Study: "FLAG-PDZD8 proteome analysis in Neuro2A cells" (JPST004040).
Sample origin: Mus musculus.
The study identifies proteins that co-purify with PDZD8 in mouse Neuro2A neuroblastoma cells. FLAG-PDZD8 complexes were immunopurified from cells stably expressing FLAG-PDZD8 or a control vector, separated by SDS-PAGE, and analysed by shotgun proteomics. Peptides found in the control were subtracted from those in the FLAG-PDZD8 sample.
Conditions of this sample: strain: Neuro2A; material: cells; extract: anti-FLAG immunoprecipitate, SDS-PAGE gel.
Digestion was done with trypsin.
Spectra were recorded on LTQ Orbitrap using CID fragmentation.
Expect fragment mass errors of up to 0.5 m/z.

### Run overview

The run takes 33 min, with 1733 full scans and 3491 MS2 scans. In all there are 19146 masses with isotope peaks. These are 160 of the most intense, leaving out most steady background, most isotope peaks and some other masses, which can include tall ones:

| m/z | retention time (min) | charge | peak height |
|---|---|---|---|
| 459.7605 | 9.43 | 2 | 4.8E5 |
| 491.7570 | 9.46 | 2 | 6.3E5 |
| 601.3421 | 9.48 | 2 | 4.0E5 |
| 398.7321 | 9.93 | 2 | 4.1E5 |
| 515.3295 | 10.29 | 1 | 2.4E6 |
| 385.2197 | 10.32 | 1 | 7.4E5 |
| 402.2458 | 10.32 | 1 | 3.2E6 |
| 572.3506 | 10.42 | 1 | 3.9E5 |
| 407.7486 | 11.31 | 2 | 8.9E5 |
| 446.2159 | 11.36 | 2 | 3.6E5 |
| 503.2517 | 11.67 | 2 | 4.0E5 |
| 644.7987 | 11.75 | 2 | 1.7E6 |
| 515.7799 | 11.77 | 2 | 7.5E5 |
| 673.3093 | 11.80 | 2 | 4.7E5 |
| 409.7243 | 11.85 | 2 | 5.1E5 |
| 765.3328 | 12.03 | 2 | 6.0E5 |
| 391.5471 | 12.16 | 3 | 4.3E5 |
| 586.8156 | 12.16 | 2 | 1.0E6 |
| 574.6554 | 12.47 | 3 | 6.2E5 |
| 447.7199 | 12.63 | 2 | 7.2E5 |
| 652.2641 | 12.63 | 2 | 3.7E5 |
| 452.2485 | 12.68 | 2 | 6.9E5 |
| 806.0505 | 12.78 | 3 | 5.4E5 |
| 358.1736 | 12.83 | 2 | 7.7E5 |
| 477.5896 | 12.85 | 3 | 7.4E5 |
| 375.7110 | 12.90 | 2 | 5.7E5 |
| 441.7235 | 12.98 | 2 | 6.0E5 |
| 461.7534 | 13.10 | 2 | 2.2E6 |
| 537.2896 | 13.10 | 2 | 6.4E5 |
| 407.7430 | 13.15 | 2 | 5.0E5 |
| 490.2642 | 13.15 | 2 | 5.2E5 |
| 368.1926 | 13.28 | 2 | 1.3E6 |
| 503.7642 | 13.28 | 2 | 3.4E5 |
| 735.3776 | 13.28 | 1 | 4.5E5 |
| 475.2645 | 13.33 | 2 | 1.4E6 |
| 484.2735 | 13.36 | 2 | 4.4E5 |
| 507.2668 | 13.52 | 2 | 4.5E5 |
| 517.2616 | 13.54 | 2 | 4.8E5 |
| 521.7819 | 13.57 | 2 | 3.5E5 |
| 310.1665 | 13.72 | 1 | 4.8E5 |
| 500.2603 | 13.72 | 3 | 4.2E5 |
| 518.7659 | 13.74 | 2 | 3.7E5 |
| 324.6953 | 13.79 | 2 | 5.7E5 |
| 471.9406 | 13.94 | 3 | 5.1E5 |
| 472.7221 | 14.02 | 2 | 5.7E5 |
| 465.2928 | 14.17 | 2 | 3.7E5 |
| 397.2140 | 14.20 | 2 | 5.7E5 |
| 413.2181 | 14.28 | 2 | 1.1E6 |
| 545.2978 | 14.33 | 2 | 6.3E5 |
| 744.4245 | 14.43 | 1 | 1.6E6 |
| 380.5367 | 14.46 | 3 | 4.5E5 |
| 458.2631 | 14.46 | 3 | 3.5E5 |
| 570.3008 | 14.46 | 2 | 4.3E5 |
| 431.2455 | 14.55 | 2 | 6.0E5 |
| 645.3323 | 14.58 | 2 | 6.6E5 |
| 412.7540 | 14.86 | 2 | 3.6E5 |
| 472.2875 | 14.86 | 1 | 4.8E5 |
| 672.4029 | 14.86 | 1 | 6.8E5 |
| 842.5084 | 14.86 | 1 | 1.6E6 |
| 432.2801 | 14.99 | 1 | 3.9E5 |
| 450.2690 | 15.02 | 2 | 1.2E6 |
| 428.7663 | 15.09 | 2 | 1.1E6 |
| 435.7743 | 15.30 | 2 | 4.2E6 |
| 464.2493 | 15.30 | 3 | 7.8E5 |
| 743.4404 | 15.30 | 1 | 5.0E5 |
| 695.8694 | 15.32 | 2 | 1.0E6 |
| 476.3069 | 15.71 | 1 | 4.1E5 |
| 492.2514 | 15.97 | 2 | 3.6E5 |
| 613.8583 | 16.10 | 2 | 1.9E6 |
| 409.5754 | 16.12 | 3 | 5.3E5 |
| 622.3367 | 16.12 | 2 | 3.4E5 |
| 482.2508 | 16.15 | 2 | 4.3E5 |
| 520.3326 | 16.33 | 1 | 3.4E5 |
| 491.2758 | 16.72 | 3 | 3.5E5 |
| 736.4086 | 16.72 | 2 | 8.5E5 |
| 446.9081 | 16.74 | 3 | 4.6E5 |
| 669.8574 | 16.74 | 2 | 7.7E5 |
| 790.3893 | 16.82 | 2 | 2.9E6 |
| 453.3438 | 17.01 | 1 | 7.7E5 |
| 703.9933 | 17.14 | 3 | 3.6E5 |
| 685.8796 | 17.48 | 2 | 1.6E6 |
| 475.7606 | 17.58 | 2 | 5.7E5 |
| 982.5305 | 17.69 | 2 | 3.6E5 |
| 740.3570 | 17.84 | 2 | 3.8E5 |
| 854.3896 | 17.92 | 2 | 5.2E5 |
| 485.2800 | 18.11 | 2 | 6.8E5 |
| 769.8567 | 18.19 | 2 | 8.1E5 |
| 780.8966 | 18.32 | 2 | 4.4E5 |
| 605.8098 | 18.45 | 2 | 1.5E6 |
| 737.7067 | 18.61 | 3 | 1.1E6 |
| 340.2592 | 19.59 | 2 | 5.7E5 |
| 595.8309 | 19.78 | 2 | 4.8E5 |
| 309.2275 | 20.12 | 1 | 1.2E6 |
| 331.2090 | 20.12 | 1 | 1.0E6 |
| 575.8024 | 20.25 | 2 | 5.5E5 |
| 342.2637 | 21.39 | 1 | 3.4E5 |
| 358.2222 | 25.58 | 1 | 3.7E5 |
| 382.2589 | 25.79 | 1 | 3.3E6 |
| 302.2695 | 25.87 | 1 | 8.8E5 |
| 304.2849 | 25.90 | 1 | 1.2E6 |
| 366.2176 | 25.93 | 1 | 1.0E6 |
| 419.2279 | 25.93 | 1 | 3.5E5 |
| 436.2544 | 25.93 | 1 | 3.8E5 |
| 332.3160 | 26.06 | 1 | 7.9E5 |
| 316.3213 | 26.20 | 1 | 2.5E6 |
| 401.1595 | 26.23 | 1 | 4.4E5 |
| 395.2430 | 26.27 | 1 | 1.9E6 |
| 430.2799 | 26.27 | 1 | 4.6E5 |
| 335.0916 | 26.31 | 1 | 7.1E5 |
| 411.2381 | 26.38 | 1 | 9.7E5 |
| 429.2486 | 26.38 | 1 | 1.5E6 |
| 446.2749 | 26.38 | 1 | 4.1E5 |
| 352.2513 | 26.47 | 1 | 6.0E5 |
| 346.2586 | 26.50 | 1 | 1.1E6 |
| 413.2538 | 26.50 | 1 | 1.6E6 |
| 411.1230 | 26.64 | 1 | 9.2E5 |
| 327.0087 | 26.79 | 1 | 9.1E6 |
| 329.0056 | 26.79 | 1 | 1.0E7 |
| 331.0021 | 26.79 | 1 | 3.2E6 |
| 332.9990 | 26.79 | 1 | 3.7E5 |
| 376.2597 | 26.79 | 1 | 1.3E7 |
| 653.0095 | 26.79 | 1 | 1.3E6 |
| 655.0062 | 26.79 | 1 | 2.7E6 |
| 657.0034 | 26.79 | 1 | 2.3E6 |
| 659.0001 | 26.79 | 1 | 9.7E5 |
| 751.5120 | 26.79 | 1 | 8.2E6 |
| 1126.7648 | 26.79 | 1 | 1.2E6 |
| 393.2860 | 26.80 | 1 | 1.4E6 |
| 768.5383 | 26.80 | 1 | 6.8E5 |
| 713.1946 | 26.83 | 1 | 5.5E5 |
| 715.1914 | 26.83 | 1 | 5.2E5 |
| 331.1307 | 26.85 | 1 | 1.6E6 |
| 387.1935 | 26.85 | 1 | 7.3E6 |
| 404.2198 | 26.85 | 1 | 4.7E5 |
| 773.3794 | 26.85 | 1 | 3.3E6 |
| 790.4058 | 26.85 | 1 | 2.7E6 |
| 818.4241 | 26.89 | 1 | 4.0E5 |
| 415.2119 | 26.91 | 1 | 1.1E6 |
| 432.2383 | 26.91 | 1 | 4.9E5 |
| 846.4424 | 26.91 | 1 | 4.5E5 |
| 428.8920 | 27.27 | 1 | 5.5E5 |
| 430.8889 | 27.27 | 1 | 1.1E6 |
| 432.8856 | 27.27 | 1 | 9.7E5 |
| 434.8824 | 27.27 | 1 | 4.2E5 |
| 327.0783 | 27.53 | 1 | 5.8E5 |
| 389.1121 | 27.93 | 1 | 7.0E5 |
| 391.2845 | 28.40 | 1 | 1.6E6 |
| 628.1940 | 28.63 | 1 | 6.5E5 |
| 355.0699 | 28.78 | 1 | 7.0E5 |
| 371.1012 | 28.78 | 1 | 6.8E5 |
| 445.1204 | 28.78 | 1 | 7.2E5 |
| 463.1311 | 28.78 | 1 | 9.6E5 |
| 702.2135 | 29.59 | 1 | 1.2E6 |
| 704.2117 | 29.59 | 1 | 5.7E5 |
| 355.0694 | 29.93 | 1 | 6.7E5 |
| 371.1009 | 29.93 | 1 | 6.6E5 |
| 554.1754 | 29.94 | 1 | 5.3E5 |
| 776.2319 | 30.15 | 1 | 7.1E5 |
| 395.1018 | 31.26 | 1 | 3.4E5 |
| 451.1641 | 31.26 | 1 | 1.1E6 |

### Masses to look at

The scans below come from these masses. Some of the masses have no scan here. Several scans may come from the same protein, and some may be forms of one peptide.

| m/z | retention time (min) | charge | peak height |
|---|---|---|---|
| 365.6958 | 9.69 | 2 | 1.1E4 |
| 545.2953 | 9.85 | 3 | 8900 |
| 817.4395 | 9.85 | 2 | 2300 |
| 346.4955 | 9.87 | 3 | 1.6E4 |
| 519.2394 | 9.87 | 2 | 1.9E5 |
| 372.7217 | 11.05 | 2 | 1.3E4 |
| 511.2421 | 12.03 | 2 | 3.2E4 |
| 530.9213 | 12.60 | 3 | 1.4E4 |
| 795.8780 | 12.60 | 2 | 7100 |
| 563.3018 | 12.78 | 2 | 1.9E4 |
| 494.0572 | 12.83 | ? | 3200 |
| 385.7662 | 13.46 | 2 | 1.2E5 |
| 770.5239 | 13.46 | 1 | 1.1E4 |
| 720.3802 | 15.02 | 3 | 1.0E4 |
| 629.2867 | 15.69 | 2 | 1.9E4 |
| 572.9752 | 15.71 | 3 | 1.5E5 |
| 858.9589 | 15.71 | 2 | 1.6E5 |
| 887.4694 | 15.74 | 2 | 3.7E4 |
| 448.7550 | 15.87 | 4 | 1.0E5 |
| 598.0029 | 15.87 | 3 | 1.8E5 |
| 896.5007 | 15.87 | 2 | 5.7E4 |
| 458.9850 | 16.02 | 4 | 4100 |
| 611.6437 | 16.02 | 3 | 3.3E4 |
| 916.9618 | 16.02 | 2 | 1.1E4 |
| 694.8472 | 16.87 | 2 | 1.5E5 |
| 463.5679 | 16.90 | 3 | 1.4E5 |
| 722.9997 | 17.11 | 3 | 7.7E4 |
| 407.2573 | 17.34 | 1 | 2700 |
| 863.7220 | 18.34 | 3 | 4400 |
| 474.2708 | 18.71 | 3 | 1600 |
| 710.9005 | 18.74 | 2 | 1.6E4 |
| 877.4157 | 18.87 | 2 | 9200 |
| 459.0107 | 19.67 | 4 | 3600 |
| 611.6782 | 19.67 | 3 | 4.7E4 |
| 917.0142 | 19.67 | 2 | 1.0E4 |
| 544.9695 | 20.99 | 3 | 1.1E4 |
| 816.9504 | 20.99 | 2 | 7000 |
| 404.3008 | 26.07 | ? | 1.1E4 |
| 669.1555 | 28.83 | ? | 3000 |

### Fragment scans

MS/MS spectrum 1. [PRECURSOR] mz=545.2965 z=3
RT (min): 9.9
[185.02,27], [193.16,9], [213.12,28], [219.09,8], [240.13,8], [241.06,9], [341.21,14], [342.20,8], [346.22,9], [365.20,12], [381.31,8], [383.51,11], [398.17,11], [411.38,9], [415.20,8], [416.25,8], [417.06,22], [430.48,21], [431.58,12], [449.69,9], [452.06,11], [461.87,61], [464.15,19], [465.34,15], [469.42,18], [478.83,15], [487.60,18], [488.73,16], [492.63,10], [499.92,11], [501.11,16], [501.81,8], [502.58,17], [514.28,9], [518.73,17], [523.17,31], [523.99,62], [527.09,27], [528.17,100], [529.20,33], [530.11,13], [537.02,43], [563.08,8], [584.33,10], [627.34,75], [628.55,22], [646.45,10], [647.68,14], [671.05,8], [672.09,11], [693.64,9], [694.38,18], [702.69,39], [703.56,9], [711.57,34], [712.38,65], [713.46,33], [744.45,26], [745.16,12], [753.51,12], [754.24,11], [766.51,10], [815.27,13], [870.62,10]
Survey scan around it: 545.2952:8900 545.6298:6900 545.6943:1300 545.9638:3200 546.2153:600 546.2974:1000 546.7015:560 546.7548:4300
Best hit: LVQKKDTGHVYAM[+15.9949]K
Match confidence: high, 99%
Source protein: Serine/threonine-protein kinase 38 (Stk38, Q91VJ4)
Assignments: b2 (213.12), b3 (341.21), y3 (365.20), y7++ (411.38), y8++ (461.87), y4 (528.17), y4 M+1 (529.20), y5 (627.34), b12++ (671.05), b6-H2O (694.38), y12++ (711.57), b6 (712.38), b6 M+1 (713.46), b13++ (744.45)

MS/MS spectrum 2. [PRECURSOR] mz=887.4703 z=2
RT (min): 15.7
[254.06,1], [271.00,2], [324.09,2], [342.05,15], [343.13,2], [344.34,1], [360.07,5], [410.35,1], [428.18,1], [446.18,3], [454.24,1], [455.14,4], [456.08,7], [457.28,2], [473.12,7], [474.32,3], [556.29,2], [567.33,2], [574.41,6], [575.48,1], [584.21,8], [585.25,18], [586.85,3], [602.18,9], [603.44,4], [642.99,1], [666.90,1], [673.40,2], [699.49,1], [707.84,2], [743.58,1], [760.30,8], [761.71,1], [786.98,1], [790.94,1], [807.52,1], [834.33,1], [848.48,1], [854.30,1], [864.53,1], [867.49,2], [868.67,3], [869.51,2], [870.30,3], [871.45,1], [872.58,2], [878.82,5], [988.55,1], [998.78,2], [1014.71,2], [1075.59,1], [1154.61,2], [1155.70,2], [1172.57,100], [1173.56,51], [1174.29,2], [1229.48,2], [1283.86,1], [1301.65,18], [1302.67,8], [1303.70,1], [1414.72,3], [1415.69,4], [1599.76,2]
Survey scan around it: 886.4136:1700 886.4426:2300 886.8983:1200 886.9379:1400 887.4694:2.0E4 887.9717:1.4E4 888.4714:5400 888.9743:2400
Best hit: [+57.0215]-SGSALEPSVESVKTGIR
Match confidence: low, 60%
Runners-up: other, low, 40%
Source protein: Protein phosphatase 1B (Ppm1b, P36993), if the peptide is right
Assignments: b3-H2O (271.00), b4-H2O (342.05), b4 (360.07), y4 (446.18), b5-H2O (455.14), b5-NH3 (456.08), b5-NH3 M+1 (457.28), b5 (473.12), b5 M+1 (474.32), y5 (574.41), y5 M+1 (575.48), b6-H2O (584.21), b6-NH3 (585.25), y11++ (586.85), b6 (602.18), y13++ (707.84), y7 (760.30), y11-H2O (1154.61), y11-H2O M+1 (1155.70), y11 (1172.57), y11 M+1 (1173.56), y12 (1301.65), y12 M+1 (1302.67), y13 (1414.72), b16 (1599.76)

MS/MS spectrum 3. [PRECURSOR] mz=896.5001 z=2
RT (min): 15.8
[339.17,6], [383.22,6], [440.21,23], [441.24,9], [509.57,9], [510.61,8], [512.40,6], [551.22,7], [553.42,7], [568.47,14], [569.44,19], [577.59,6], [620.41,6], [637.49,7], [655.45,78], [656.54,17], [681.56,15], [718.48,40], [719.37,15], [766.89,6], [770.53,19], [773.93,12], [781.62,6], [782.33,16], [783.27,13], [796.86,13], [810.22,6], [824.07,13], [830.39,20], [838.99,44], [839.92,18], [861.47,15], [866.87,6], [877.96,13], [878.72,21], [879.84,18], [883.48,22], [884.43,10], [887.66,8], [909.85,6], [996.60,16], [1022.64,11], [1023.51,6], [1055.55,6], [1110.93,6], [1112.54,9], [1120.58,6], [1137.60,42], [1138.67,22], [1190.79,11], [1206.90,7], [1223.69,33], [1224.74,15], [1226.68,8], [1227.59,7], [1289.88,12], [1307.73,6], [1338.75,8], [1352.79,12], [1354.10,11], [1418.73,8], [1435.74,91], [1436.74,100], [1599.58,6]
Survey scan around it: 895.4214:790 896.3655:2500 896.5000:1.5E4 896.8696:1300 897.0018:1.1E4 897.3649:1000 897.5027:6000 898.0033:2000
Best hit: DIKPDNLLLDSKGHVK
Match confidence: high, 99%
Source protein: Serine/threonine-protein kinase 38 (Stk38, Q91VJ4)
Assignments: b3-H2O (339.17), y3 (383.22), y4 (440.21), y4 M+1 (441.24), y5 (568.47), b5 (569.44), y6-H2O (637.49), y6 (655.45), y6 M+1 (656.54), y13++ (718.48), y7 (770.53), y14++ (782.33), y15++ (838.99), y8 (883.48), y8 M+1 (884.43), p-H2O++ (887.66), y9 (996.60), b9 (1022.64), b9 M+1 (1023.51), b10-NH3 (1120.58), b10 (1137.60), b10 M+1 (1138.67), y11 (1223.69), y12 (1338.75), b12 (1352.79), y13-NH3 (1418.73), y13 (1435.74), y13 M+1 (1436.74)

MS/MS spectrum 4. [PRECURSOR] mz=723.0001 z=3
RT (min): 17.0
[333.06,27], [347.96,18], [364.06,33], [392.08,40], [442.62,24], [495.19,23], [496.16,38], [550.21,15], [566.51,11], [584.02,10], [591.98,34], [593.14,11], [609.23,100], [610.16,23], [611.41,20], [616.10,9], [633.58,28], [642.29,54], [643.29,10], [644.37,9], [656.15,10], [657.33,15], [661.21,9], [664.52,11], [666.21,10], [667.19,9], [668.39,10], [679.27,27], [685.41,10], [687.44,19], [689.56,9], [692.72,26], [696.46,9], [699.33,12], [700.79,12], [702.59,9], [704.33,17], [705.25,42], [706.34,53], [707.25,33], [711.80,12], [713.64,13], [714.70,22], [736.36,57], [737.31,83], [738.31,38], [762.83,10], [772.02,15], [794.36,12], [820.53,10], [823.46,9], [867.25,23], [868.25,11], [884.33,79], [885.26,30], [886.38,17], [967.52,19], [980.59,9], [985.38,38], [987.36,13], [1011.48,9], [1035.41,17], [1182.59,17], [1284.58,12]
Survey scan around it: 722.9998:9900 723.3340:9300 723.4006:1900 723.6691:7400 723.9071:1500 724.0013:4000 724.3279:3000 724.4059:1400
Best hit: none found

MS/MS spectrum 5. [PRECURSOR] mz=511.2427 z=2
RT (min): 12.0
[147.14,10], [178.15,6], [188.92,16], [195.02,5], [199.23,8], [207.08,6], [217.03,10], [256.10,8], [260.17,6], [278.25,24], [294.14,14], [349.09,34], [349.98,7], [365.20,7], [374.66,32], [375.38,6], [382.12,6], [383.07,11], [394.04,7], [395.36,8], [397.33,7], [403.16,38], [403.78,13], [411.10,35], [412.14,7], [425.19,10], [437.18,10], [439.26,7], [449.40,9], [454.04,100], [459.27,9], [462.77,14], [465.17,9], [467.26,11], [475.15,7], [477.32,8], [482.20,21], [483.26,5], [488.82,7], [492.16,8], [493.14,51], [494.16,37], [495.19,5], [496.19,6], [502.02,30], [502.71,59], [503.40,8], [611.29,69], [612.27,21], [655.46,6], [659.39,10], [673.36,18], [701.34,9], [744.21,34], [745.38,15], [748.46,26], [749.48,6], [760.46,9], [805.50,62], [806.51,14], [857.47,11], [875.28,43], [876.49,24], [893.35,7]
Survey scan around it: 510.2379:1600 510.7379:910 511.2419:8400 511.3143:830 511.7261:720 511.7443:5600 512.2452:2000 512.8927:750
Best hit: DTGHVYAMK
Match confidence: high, 99%
Source protein: Serine/threonine-protein kinase 38 (Stk38, Q91VJ4)
Assignments: y1 (147.14), a2 (188.92), b2-H2O (199.23), b2 (217.03), b3-H2O (256.10), y2-H2O (260.17), y2 (278.25), y3 (349.09), y6++ (374.66), y7++ (403.16), b4 (411.10), b4 M+1 (412.14), y8++ (454.04), b5-H2O (492.16), p-H2O++ (502.02), y5 (611.29), y5 M+1 (612.27), b6-H2O (655.46), b6 (673.36), b7 (744.21), b7 M+1 (745.38), y6 (748.46), y6 M+1 (749.48), y7 (805.50), y7 M+1 (806.51), b8-H2O (857.47), b8 (875.28)

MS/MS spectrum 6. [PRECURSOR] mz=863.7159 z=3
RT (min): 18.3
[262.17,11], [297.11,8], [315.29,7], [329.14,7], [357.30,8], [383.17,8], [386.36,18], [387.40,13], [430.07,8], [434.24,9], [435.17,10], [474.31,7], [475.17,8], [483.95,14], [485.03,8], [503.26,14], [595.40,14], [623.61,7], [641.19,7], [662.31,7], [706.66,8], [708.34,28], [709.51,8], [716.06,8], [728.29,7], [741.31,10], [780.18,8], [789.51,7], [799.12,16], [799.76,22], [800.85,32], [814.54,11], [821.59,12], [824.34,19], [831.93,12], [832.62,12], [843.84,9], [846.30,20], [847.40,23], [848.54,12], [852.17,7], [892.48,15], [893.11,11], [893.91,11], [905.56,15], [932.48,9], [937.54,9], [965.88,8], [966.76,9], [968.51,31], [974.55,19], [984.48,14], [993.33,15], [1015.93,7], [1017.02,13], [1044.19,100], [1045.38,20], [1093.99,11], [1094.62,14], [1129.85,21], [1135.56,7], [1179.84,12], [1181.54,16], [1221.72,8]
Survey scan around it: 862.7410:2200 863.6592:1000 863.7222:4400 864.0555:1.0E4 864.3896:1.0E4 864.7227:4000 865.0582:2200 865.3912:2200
Best hit: SGSTAVGVM[+15.9949]VSPTHMYFINC[+57.0215]GDSR
Match confidence: fairly high, 90%
Source protein: Protein phosphatase 1B (Ppm1b, P36993)
Assignments: y2 (262.17), b4-H2O (315.29), y4 (434.24), b6 (503.26), y6 (708.34), y6 M+1 (709.51), y13++ (799.76), y7 (821.59), y15++ (892.48), b10 (905.56), b18-H2O++ (932.48), y16++ (965.88), y8 (968.51), b11-H2O (974.55), y18++ (1044.19), y19++ (1093.99), y21++ (1179.84)

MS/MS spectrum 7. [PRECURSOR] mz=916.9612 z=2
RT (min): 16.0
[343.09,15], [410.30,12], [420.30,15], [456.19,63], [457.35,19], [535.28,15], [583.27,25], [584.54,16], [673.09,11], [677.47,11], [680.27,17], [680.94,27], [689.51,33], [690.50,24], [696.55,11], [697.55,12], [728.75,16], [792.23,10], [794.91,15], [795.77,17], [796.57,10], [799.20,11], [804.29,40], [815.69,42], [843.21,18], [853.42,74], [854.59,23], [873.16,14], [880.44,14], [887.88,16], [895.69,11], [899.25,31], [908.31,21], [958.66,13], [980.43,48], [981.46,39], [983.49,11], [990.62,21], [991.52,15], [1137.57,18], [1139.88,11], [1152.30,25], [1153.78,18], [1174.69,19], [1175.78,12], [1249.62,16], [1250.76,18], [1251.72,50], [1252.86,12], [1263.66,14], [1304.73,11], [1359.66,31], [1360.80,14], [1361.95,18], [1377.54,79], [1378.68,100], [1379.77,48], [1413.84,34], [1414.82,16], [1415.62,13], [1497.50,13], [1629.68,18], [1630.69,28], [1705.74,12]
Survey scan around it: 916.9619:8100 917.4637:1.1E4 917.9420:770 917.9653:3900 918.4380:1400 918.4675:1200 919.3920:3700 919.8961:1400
Best hit: ILGGDPKGDHFLYTN[+0.9840]GK
Match confidence: high, 98%
Source protein: WD repeat-containing protein 1 (Wdr1, O88342)
Assignments: y4 (420.30), b5 (456.19), b5 M+1 (457.35), b6-H2O (535.28), y5 (583.27), y12++ (689.51), y6 (696.55), y15++ (804.29), b15++ (815.69), y7 (843.21), b9 (853.42), b9 M+1 (854.59), y8 (980.43), b10 (990.62), b10 M+1 (991.52), b11 (1137.57), y10 (1152.30), b12 (1250.76), y12 (1377.54), b13 (1413.84), b13 M+1 (1414.82), b15 (1629.68)

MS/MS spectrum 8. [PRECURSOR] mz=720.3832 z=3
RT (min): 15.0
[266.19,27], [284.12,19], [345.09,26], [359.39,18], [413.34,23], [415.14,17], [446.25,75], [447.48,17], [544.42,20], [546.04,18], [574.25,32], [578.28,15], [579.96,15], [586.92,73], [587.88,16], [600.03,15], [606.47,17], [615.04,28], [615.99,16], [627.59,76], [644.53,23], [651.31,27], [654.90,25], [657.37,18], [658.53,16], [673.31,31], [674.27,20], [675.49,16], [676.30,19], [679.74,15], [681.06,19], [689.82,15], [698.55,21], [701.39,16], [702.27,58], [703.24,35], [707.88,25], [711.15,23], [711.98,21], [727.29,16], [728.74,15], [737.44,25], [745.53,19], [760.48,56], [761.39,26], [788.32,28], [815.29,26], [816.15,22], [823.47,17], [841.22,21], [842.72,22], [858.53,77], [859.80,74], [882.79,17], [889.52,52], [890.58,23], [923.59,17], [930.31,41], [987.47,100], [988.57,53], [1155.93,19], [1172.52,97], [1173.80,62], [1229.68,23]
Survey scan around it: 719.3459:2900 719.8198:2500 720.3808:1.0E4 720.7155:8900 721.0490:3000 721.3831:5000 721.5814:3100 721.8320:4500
Best hit: [+57.0215]-AADKSGSALEPSVESVKTGIR
Match confidence: low, 40%
Runners-up: other, low, 60%
Source protein: Protein phosphatase 1B (Ppm1b, P36993), if the peptide is right
Assignments: y3 (345.09), y10+++ (359.39), y4 (446.25), y5 (574.25), y12++ (651.31), y6 (673.31), y13++ (707.88), b8-H2O (727.29), y7 (760.48), y7 M+1 (761.39), y16++ (815.29), b9 (858.53), y8 (889.52), y8 M+1 (890.58), b10 (987.47), y11 (1172.52)

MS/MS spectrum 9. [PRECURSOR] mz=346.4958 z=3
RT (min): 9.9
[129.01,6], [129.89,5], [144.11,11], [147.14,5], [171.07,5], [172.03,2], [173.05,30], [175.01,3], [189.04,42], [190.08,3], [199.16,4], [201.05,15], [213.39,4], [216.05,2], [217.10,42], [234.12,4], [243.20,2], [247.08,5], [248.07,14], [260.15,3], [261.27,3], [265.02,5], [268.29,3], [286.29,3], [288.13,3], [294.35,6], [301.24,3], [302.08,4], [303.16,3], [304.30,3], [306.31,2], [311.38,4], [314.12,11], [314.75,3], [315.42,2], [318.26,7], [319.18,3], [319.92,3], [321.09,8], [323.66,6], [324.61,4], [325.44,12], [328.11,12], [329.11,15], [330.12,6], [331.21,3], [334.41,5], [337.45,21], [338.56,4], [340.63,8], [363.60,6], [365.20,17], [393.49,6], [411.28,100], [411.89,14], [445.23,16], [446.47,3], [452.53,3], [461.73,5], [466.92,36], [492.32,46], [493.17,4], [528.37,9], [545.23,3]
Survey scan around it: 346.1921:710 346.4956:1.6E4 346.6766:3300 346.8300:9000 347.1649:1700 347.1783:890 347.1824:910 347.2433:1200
Relative to scan 5, this peptide measures about 15.99 Da heavier. Recurring here: that scan's b2 and y1. Moved by the same mass: that scan's y3 to 365.20.
Best hit: DTGHVYAM[+15.9949]K
Match confidence: high, 98%
Source protein: Serine/threonine-protein kinase 38 (Stk38, Q91VJ4)
Assignments: y1 (147.14), a2 (189.04), b2 (217.10), y5++ (314.12), b6++ (337.45), p-H2O+++ (340.63), y3 (365.20), b4 or y7++ (411.28), b5-H2O (492.32), b5-H2O M+1 (493.17), y4 (528.37)

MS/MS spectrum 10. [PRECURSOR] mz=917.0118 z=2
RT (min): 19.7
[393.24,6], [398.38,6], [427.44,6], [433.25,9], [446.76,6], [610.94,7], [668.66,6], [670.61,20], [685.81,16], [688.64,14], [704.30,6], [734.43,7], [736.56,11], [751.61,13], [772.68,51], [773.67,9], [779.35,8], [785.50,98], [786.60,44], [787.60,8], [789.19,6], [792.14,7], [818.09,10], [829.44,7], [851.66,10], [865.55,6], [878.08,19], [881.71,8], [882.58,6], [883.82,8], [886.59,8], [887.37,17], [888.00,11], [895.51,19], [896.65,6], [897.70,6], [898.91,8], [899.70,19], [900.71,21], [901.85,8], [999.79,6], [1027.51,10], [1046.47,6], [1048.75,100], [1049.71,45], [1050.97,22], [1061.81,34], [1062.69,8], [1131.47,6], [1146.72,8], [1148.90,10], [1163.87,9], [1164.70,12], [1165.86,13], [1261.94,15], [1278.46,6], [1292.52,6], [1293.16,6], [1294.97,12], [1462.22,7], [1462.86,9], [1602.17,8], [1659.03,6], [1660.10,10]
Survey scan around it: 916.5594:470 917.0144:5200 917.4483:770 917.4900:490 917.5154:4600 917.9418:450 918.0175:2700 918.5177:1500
Best hit: TRLGLEDFESLKVIGR
Match confidence: high, 99%
Source protein: Serine/threonine-protein kinase 38 (Stk38, Q91VJ4)
Assignments: y4-NH3 (427.44), y6-NH3 (668.66), b6 (670.61), y6 (685.81), y7 (772.68), y7 M+1 (773.67), b7 (785.50), b7 M+1 (786.60), y8-H2O (883.82), y9 (1048.75), y9 M+1 (1049.71), b9 (1061.81), b9 M+1 (1062.69), b10 (1148.90), y10 (1163.87), b11 (1261.94), y13 (1462.86), b14 (1602.17), b15 (1659.03)

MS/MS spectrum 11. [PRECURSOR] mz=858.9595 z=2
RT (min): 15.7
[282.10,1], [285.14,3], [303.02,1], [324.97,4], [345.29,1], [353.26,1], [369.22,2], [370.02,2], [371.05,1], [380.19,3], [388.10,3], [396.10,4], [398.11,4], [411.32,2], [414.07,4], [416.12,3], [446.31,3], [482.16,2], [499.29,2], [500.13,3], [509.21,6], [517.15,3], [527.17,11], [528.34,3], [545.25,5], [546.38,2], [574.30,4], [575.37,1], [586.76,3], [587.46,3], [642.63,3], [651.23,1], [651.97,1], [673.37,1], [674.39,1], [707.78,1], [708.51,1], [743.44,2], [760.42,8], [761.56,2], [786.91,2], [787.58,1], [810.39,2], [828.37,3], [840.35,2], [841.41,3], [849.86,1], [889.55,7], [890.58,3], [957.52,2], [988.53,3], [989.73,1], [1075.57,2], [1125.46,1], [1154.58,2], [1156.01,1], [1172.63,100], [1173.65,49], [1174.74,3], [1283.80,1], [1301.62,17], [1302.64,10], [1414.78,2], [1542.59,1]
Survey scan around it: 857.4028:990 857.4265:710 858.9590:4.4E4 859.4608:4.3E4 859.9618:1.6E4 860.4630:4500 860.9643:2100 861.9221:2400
Best hit: SGSALEPSVESVKTGIR
Match confidence: high, 99%
Source protein: Protein phosphatase 1B (Ppm1b, P36993)
Assignments: b4-H2O (285.14), a5 (388.10), b5-H2O (398.11), b5 (416.12), y4 (446.31), a6 (517.15), b6-H2O (527.17), b6-H2O M+1 (528.34), b6 (545.25), b6 M+1 (546.38), y5 (574.30), y5 M+1 (575.37), y11++ (586.76), y6 (673.37), y7 (760.42), y7 M+1 (761.56), b9-H2O (810.39), b9 (828.37), y8 (889.55), y8 M+1 (890.58), y9 (988.53), y9 M+1 (989.73), y10 (1075.57), y11 (1172.63), y11 M+1 (1173.65), y12 (1301.62), y12 M+1 (1302.64)

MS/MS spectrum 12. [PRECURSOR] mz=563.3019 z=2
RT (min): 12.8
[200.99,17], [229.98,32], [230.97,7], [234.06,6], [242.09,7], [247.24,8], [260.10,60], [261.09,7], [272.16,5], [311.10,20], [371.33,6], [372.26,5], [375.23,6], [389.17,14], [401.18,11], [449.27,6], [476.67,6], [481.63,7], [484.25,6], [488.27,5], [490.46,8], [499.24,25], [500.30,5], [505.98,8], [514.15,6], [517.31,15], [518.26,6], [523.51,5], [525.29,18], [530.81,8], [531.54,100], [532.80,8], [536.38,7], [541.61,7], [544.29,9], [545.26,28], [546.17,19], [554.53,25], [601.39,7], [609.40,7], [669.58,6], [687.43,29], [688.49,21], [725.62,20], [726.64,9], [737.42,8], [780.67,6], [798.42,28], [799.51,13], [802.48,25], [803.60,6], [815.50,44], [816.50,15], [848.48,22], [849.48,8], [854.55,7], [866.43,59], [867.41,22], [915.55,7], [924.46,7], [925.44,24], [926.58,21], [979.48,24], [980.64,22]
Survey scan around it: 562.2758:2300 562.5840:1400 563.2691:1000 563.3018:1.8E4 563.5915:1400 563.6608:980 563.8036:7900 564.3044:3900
Best hit: YM[+15.9949]QGLKELK
Match confidence: high, 99%
Source protein: Leucine-rich repeat flightless-interacting protein 2 (Lrrfip2, A0A668KLE1)
Assignments: y2-H2O (242.09), y2 (260.10), b2 (311.10), y3 (389.17), y4 (517.31), y4 M+1 (518.26), p-H2O++ (554.53), b5 (609.40), y6 (687.43), b6 (737.42), y7-NH3 (798.42), y7-NH3 M+1 (799.51), y7 (815.50), y7 M+1 (816.50), b7-H2O (848.48), b7-H2O M+1 (849.48), b7 (866.43), b7 M+1 (867.41), b8 (979.48)

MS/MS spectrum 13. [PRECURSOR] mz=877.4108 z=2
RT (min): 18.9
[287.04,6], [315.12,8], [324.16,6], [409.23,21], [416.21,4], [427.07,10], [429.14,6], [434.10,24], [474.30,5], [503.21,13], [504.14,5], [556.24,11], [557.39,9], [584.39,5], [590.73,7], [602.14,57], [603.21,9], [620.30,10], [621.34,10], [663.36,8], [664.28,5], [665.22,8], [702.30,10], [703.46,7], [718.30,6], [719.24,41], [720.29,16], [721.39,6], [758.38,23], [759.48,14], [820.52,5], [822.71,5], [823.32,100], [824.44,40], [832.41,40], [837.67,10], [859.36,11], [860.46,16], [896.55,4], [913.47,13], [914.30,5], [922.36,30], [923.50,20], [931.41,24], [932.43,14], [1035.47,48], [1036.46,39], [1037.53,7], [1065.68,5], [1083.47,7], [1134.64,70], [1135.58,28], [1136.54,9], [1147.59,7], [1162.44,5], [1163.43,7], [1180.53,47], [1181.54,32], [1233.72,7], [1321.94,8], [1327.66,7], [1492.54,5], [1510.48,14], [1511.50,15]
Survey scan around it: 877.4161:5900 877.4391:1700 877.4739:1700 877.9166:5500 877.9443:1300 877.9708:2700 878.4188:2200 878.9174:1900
Best hit: [+57.0215]-DNM[+15.9949]SVVLVC[+57.0215]FSNAPK
Match confidence: low, 40%
Runners-up: other, low, 60%
Source protein: Protein phosphatase 1B (Ppm1b, P36993), if the peptide is right
Assignments: b2 (287.04), y3 (315.12), b3-H2O (416.21), y4 (429.14), b3 (434.10), b4-H2O (503.21), b5-H2O (602.14), b5 (620.30), y6 (663.36), b6-NH3 (702.30), b6 (719.24), b6 M+1 (720.29), y7 (823.32), y7 M+1 (824.44), b7 (832.41), b8-H2O (913.47), y8 (922.36), y8 M+1 (923.50), b8 (931.41), b8 M+1 (932.43), y9 (1035.47), y9 M+1 (1036.46), y10 (1134.64), y10 M+1 (1135.58), y11 (1233.72), b13-H2O (1492.54), b13 (1510.48), b13 M+1 (1511.50)

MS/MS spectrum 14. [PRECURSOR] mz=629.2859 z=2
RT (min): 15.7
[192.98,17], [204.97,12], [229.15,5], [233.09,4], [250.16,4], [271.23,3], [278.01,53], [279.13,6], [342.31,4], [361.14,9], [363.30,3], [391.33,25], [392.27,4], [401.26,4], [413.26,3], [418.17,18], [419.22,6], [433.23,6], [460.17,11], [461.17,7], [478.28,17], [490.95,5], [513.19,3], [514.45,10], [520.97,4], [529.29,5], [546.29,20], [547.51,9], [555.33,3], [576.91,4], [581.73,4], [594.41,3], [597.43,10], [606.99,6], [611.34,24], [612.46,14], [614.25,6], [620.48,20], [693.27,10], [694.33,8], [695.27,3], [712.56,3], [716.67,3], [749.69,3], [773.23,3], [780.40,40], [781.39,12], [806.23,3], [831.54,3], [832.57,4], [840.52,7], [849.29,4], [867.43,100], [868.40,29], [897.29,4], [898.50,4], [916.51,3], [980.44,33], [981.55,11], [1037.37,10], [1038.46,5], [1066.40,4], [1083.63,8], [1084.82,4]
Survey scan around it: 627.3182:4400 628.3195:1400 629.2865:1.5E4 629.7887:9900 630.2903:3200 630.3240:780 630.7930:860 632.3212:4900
Best hit: [+57.0215]-YGLSSM[+15.9949]QGWR
Match confidence: fairly high, 85%
Runners-up: other, very low, 15%
Source protein: Protein phosphatase 1B (Ppm1b, P36993) (or a close relative)
Assignments: a1 (192.98), a2 (250.16), b2 (278.01), y2 (361.14), a3 (363.30), b3 (391.33), b3 M+1 (392.27), y3-NH3 (401.26), y3 (418.17), y3 M+1 (419.22), b4-H2O (460.17), b4 (478.28), y4-NH3 (529.29), y4 (546.29), p-H2O++ (620.48), y5 (693.27), y6 (780.40), y6 M+1 (781.39), b7 (840.52), y7-H2O (849.29), y7 (867.43), y7 M+1 (868.40), b8 (897.29), y8 (980.44), y8 M+1 (981.55), y9 (1037.37), y9 M+1 (1038.46), b9-NH3 (1066.40), b9 (1083.63), b9 M+1 (1084.82)

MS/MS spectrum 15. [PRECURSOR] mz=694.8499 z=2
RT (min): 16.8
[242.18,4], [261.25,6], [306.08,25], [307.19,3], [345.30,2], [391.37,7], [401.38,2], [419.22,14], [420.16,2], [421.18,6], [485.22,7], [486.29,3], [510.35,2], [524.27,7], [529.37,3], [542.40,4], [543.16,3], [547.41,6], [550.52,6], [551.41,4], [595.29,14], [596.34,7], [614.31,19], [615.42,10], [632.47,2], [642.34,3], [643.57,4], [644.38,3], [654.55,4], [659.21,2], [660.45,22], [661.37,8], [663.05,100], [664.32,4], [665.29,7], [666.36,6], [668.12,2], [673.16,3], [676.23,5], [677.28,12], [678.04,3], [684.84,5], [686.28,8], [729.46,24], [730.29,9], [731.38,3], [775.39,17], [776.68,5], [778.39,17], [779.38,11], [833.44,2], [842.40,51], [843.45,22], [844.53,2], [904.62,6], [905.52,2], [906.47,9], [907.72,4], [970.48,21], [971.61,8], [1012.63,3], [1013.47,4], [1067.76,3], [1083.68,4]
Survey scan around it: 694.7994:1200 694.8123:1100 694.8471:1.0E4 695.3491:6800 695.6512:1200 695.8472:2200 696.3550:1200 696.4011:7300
Best hit: TGFLKIDEYM[+15.9949]R
Match confidence: high, 99%
Source protein: Protein phosphatase 1B (Ppm1b, P36993)
Assignments: b3 (306.08), b4-H2O (401.38), b4 (419.22), b4 M+1 (420.16), y3 (485.22), b5-H2O (529.37), b5 (547.41), y4 (614.31), y4 M+1 (615.42), a6 (632.47), b6-H2O (642.34), b6 (660.45), b6 M+1 (661.37), y5 (729.46), y5 M+1 (730.29), b7 (775.39), y6 (842.40), y6 M+1 (843.45), b8 (904.62), b8 M+1 (905.52), y7 (970.48), y7 M+1 (971.61), y8 (1083.68)

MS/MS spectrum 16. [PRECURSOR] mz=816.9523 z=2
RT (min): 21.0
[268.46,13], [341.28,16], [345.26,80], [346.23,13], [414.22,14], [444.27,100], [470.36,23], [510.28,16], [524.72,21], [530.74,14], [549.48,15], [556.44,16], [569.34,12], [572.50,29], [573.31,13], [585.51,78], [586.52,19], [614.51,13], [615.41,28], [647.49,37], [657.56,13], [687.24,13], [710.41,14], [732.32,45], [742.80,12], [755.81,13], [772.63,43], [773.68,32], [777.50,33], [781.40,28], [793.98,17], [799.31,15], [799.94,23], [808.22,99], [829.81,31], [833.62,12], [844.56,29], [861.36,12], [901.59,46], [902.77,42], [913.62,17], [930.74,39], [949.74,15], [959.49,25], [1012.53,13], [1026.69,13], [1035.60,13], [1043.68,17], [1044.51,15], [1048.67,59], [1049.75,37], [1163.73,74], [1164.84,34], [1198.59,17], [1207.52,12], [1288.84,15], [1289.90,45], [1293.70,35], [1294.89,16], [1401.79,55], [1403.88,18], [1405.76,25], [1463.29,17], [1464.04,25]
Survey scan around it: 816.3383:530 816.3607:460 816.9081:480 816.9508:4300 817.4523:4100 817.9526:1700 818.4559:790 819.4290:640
Against scan 10, this peptide measures about 200.12 Da lighter. Shared peaks include scan 10's y7, y9 and y10. Shifted by that mass: scan 10's b6 to 470.36 (b4 here), b7 to 585.51 (b5 here), b9 to 861.36 (b7 here), b14 to 1401.79 (b12 here).
Best hit: [+57.0215]-LGLEDFESLKVIGR
Match confidence: fairly high, 85%
Runners-up: other, very low, 15%
Source protein: Serine/threonine-protein kinase 38 (Stk38, Q91VJ4)
Assignments: b3 (341.28), y3 (345.26), y4 (444.27), b4 (470.36), y5 (572.50), y5 M+1 (573.31), b5 (585.51), b5 M+1 (586.52), b6 (732.32), y7 (772.63), p-H2O++ (808.22), b7 (861.36), y8 (901.59), b9-H2O (1043.68), y9 (1048.67), y9 M+1 (1049.75), y10 (1163.73), y10 M+1 (1164.84), b11 (1288.84), b12 (1401.79), y12 (1405.76)

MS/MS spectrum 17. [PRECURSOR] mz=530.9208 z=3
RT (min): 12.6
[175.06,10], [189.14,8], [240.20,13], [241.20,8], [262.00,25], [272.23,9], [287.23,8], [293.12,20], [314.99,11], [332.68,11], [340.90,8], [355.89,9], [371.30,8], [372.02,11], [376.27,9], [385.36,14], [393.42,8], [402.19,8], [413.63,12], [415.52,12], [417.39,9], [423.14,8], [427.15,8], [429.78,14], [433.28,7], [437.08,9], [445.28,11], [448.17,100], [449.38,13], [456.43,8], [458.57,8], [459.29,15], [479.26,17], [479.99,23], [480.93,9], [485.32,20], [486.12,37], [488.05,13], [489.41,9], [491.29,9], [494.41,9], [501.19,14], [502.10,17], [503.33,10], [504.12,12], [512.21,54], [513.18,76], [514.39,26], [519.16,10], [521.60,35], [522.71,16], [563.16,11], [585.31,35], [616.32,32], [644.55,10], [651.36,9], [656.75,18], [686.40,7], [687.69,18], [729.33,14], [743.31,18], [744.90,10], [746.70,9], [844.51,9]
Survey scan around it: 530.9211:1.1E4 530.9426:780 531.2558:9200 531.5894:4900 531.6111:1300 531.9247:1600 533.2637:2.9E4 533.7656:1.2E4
Best hit: ESSSKDITGTHWSR
Match confidence: high, 99%
Source protein: Leucine-rich repeat flightless-interacting protein 2 (Lrrfip2, A0A0G2JFV5)
Assignments: y1 (175.06), a2 (189.14), y2 (262.00), y3 (448.17), y8++ (479.26), b5-H2O (501.19), b5 (519.16), y4 (585.31), b6-H2O (616.32), y11++ (644.55), y5 (686.40), y6 (743.31), y7 (844.51)

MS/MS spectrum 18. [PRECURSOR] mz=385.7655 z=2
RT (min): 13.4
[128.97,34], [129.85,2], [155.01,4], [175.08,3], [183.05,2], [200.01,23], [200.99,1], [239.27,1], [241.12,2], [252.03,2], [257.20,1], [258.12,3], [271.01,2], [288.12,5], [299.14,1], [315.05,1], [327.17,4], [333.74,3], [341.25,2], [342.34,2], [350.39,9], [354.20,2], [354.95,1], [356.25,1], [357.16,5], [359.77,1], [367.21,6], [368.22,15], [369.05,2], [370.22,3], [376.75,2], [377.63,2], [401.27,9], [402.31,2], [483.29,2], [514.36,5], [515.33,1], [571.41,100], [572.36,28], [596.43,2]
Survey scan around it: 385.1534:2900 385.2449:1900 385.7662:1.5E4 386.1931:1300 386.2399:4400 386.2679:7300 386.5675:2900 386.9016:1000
Best hit: AKGLILR
Match confidence: high, 99%
Source protein: Serine/threonine-protein kinase 38 (Stk38, Q91VJ4) (or a close relative)
Assignments: y1 (175.08), b2-NH3 (183.05), b2 (200.01), y2 (288.12), y6++ (350.39), b4 (370.22), y3 (401.27), y3 M+1 (402.31), b5 (483.29), y4 (514.36), y4 M+1 (515.33), y5 (571.41), y5 M+1 (572.36), b6 (596.43)

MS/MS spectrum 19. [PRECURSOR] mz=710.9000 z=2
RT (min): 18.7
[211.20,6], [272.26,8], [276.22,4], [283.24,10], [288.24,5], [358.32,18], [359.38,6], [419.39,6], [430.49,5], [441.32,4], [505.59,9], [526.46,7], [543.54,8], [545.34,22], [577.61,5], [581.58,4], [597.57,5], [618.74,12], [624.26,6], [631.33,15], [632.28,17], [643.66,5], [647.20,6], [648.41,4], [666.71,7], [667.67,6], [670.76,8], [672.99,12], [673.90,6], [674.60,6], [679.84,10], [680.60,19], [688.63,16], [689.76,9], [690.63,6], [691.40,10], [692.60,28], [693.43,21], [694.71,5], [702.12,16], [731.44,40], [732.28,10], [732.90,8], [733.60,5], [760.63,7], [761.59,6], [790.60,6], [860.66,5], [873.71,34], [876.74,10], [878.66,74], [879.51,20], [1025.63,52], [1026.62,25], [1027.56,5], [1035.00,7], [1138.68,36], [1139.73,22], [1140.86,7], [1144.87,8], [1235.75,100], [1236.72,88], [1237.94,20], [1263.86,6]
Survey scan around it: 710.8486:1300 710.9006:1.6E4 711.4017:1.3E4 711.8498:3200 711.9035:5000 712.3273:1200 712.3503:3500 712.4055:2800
Best hit: [+57.0215]-KPLFFGEGTVLR
Match confidence: fairly high, 90%
Source protein: Cytosolic purine 5'-nucleotidase (Nt5c2, Q3V1L4)
Assignments: b2 (283.24), y2 (288.24), b4-NH3 (526.46), b4 (543.54), y5 (545.34), y11++ (618.74), y6 (674.60), p-H2O++ (702.12), y7 (731.44), y7 M+1 (732.28), y8-H2O (860.66), y8 (878.66), y8 M+1 (879.51), y9 (1025.63), y9 M+1 (1026.62), y10 (1138.68), y10 M+1 (1139.73), y11 (1235.75), y11 M+1 (1236.72)

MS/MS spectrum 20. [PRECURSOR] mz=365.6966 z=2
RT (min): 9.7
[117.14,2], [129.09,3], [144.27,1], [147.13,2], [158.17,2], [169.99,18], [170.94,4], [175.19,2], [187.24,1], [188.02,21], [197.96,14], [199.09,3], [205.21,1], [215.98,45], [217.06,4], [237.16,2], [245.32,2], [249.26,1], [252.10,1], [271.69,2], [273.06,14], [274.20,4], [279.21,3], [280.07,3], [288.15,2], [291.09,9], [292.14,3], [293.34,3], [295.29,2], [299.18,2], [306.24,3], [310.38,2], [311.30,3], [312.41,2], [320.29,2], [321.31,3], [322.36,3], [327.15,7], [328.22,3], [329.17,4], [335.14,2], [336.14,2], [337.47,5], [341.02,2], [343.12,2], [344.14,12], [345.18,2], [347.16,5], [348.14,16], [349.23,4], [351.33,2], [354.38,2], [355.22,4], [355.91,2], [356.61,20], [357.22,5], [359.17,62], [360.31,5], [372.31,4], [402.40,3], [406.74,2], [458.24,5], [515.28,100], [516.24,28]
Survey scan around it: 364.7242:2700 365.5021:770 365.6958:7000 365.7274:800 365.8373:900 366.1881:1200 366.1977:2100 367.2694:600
Best hit: [+57.0215]-SAGVPSR
Match confidence: medium, 70%
Runners-up: other, very low, 30%
Source protein: Polypyrimidine tract-binding protein 1 (Ptbp1, P17225), if the peptide is right
Assignments: a2 (188.02), b2-H2O (197.96), b2 (215.98), b3 (273.06), a4 (344.14), p-H2O++ (356.61), y3 (359.17), y3 M+1 (360.31), y4 (458.24), y5 (515.28), y5 M+1 (516.24)

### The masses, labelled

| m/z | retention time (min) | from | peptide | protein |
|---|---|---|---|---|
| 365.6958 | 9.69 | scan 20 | [+57.0215]-SAGVPSR (uncertain) | Ptbp1, if the peptide is right |
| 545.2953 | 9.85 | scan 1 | LVQKKDTGHVYAM[+15.9949]K | Stk38 |
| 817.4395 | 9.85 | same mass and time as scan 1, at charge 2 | LVQKKDTGHVYAM[+15.9949]K | Stk38 |
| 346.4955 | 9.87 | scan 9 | DTGHVYAM[+15.9949]K | Stk38 |
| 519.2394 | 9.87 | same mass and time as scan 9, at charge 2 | DTGHVYAM[+15.9949]K | Stk38 |
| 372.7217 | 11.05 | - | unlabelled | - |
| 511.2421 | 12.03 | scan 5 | DTGHVYAMK | Stk38 |
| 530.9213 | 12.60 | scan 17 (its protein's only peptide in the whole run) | ESSSKDITGTHWSR | Lrrfip2 (rests on one peptide) |
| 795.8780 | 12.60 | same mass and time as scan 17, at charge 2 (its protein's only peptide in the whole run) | ESSSKDITGTHWSR | Lrrfip2 (rests on one peptide) |
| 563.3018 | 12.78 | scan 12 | YM[+15.9949]QGLKELK | Lrrfip2 |
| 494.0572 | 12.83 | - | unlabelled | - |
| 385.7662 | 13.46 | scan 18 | AKGLILR | Stk38 (or a close relative) |
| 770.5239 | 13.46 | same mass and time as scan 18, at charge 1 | AKGLILR | Stk38 (or a close relative) |
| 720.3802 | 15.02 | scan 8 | [+57.0215]-AADKSGSALEPSVESVKTGIR (only a guess) | Ppm1b, if the peptide is right |
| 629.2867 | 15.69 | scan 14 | [+57.0215]-YGLSSM[+15.9949]QGWR | Ppm1b (or a close relative) |
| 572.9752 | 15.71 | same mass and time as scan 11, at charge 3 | SGSALEPSVESVKTGIR | Ppm1b |
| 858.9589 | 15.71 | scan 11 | SGSALEPSVESVKTGIR | Ppm1b |
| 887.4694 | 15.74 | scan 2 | [+57.0215]-SGSALEPSVESVKTGIR (uncertain) | Ppm1b, if the peptide is right |
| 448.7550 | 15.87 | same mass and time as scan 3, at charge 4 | DIKPDNLLLDSKGHVK | Stk38 |
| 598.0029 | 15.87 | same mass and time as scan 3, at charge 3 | DIKPDNLLLDSKGHVK | Stk38 |
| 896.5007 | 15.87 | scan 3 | DIKPDNLLLDSKGHVK | Stk38 |
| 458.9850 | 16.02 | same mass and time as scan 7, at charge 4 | ILGGDPKGDHFLYTN[+0.9840]GK | Wdr1 |
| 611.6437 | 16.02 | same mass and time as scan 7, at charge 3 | ILGGDPKGDHFLYTN[+0.9840]GK | Wdr1 |
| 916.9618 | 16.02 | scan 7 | ILGGDPKGDHFLYTN[+0.9840]GK | Wdr1 |
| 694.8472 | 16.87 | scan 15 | TGFLKIDEYM[+15.9949]R | Ppm1b |
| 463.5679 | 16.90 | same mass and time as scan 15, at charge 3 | TGFLKIDEYM[+15.9949]R | Ppm1b |
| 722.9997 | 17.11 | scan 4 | unlabelled | - |
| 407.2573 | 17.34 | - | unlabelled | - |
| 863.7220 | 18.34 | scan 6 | SGSTAVGVM[+15.9949]VSPTHMYFINC[+57.0215]GDSR | Ppm1b |
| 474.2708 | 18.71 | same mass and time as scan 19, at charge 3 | [+57.0215]-KPLFFGEGTVLR | Nt5c2 |
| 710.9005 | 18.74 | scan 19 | [+57.0215]-KPLFFGEGTVLR | Nt5c2 |
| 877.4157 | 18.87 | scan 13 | [+57.0215]-DNM[+15.9949]SVVLVC[+57.0215]FSNAPK (only a guess) | Ppm1b, if the peptide is right |
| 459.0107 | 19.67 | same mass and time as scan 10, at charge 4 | TRLGLEDFESLKVIGR | Stk38 |
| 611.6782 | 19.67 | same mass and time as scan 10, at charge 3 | TRLGLEDFESLKVIGR | Stk38 |
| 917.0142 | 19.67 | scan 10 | TRLGLEDFESLKVIGR | Stk38 |
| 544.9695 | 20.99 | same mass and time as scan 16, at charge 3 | [+57.0215]-LGLEDFESLKVIGR | Stk38 |
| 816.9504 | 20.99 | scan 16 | [+57.0215]-LGLEDFESLKVIGR | Stk38 |
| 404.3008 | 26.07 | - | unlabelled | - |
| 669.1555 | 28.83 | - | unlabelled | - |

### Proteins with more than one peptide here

- Scans 1, 3, 5, 9, 10, 16 and 18: 6 peptides of Serine/threonine-protein kinase 38 (Stk38, Q91VJ4). These scans cover residues 82-97, 105-118, 212-227 and 353-359 of its 465 residues. 1 of the peptides could also come from a close relative.
- Scans 6, 11, 14 and 15: 4 peptides of Protein phosphatase 1B (Ppm1b, P36993). These scans cover residues 24-33, 91-118 and 130-153 of its 390 residues. 1 of the peptides could also come from a close relative. Scans 2, 8 and 13 may belong here too.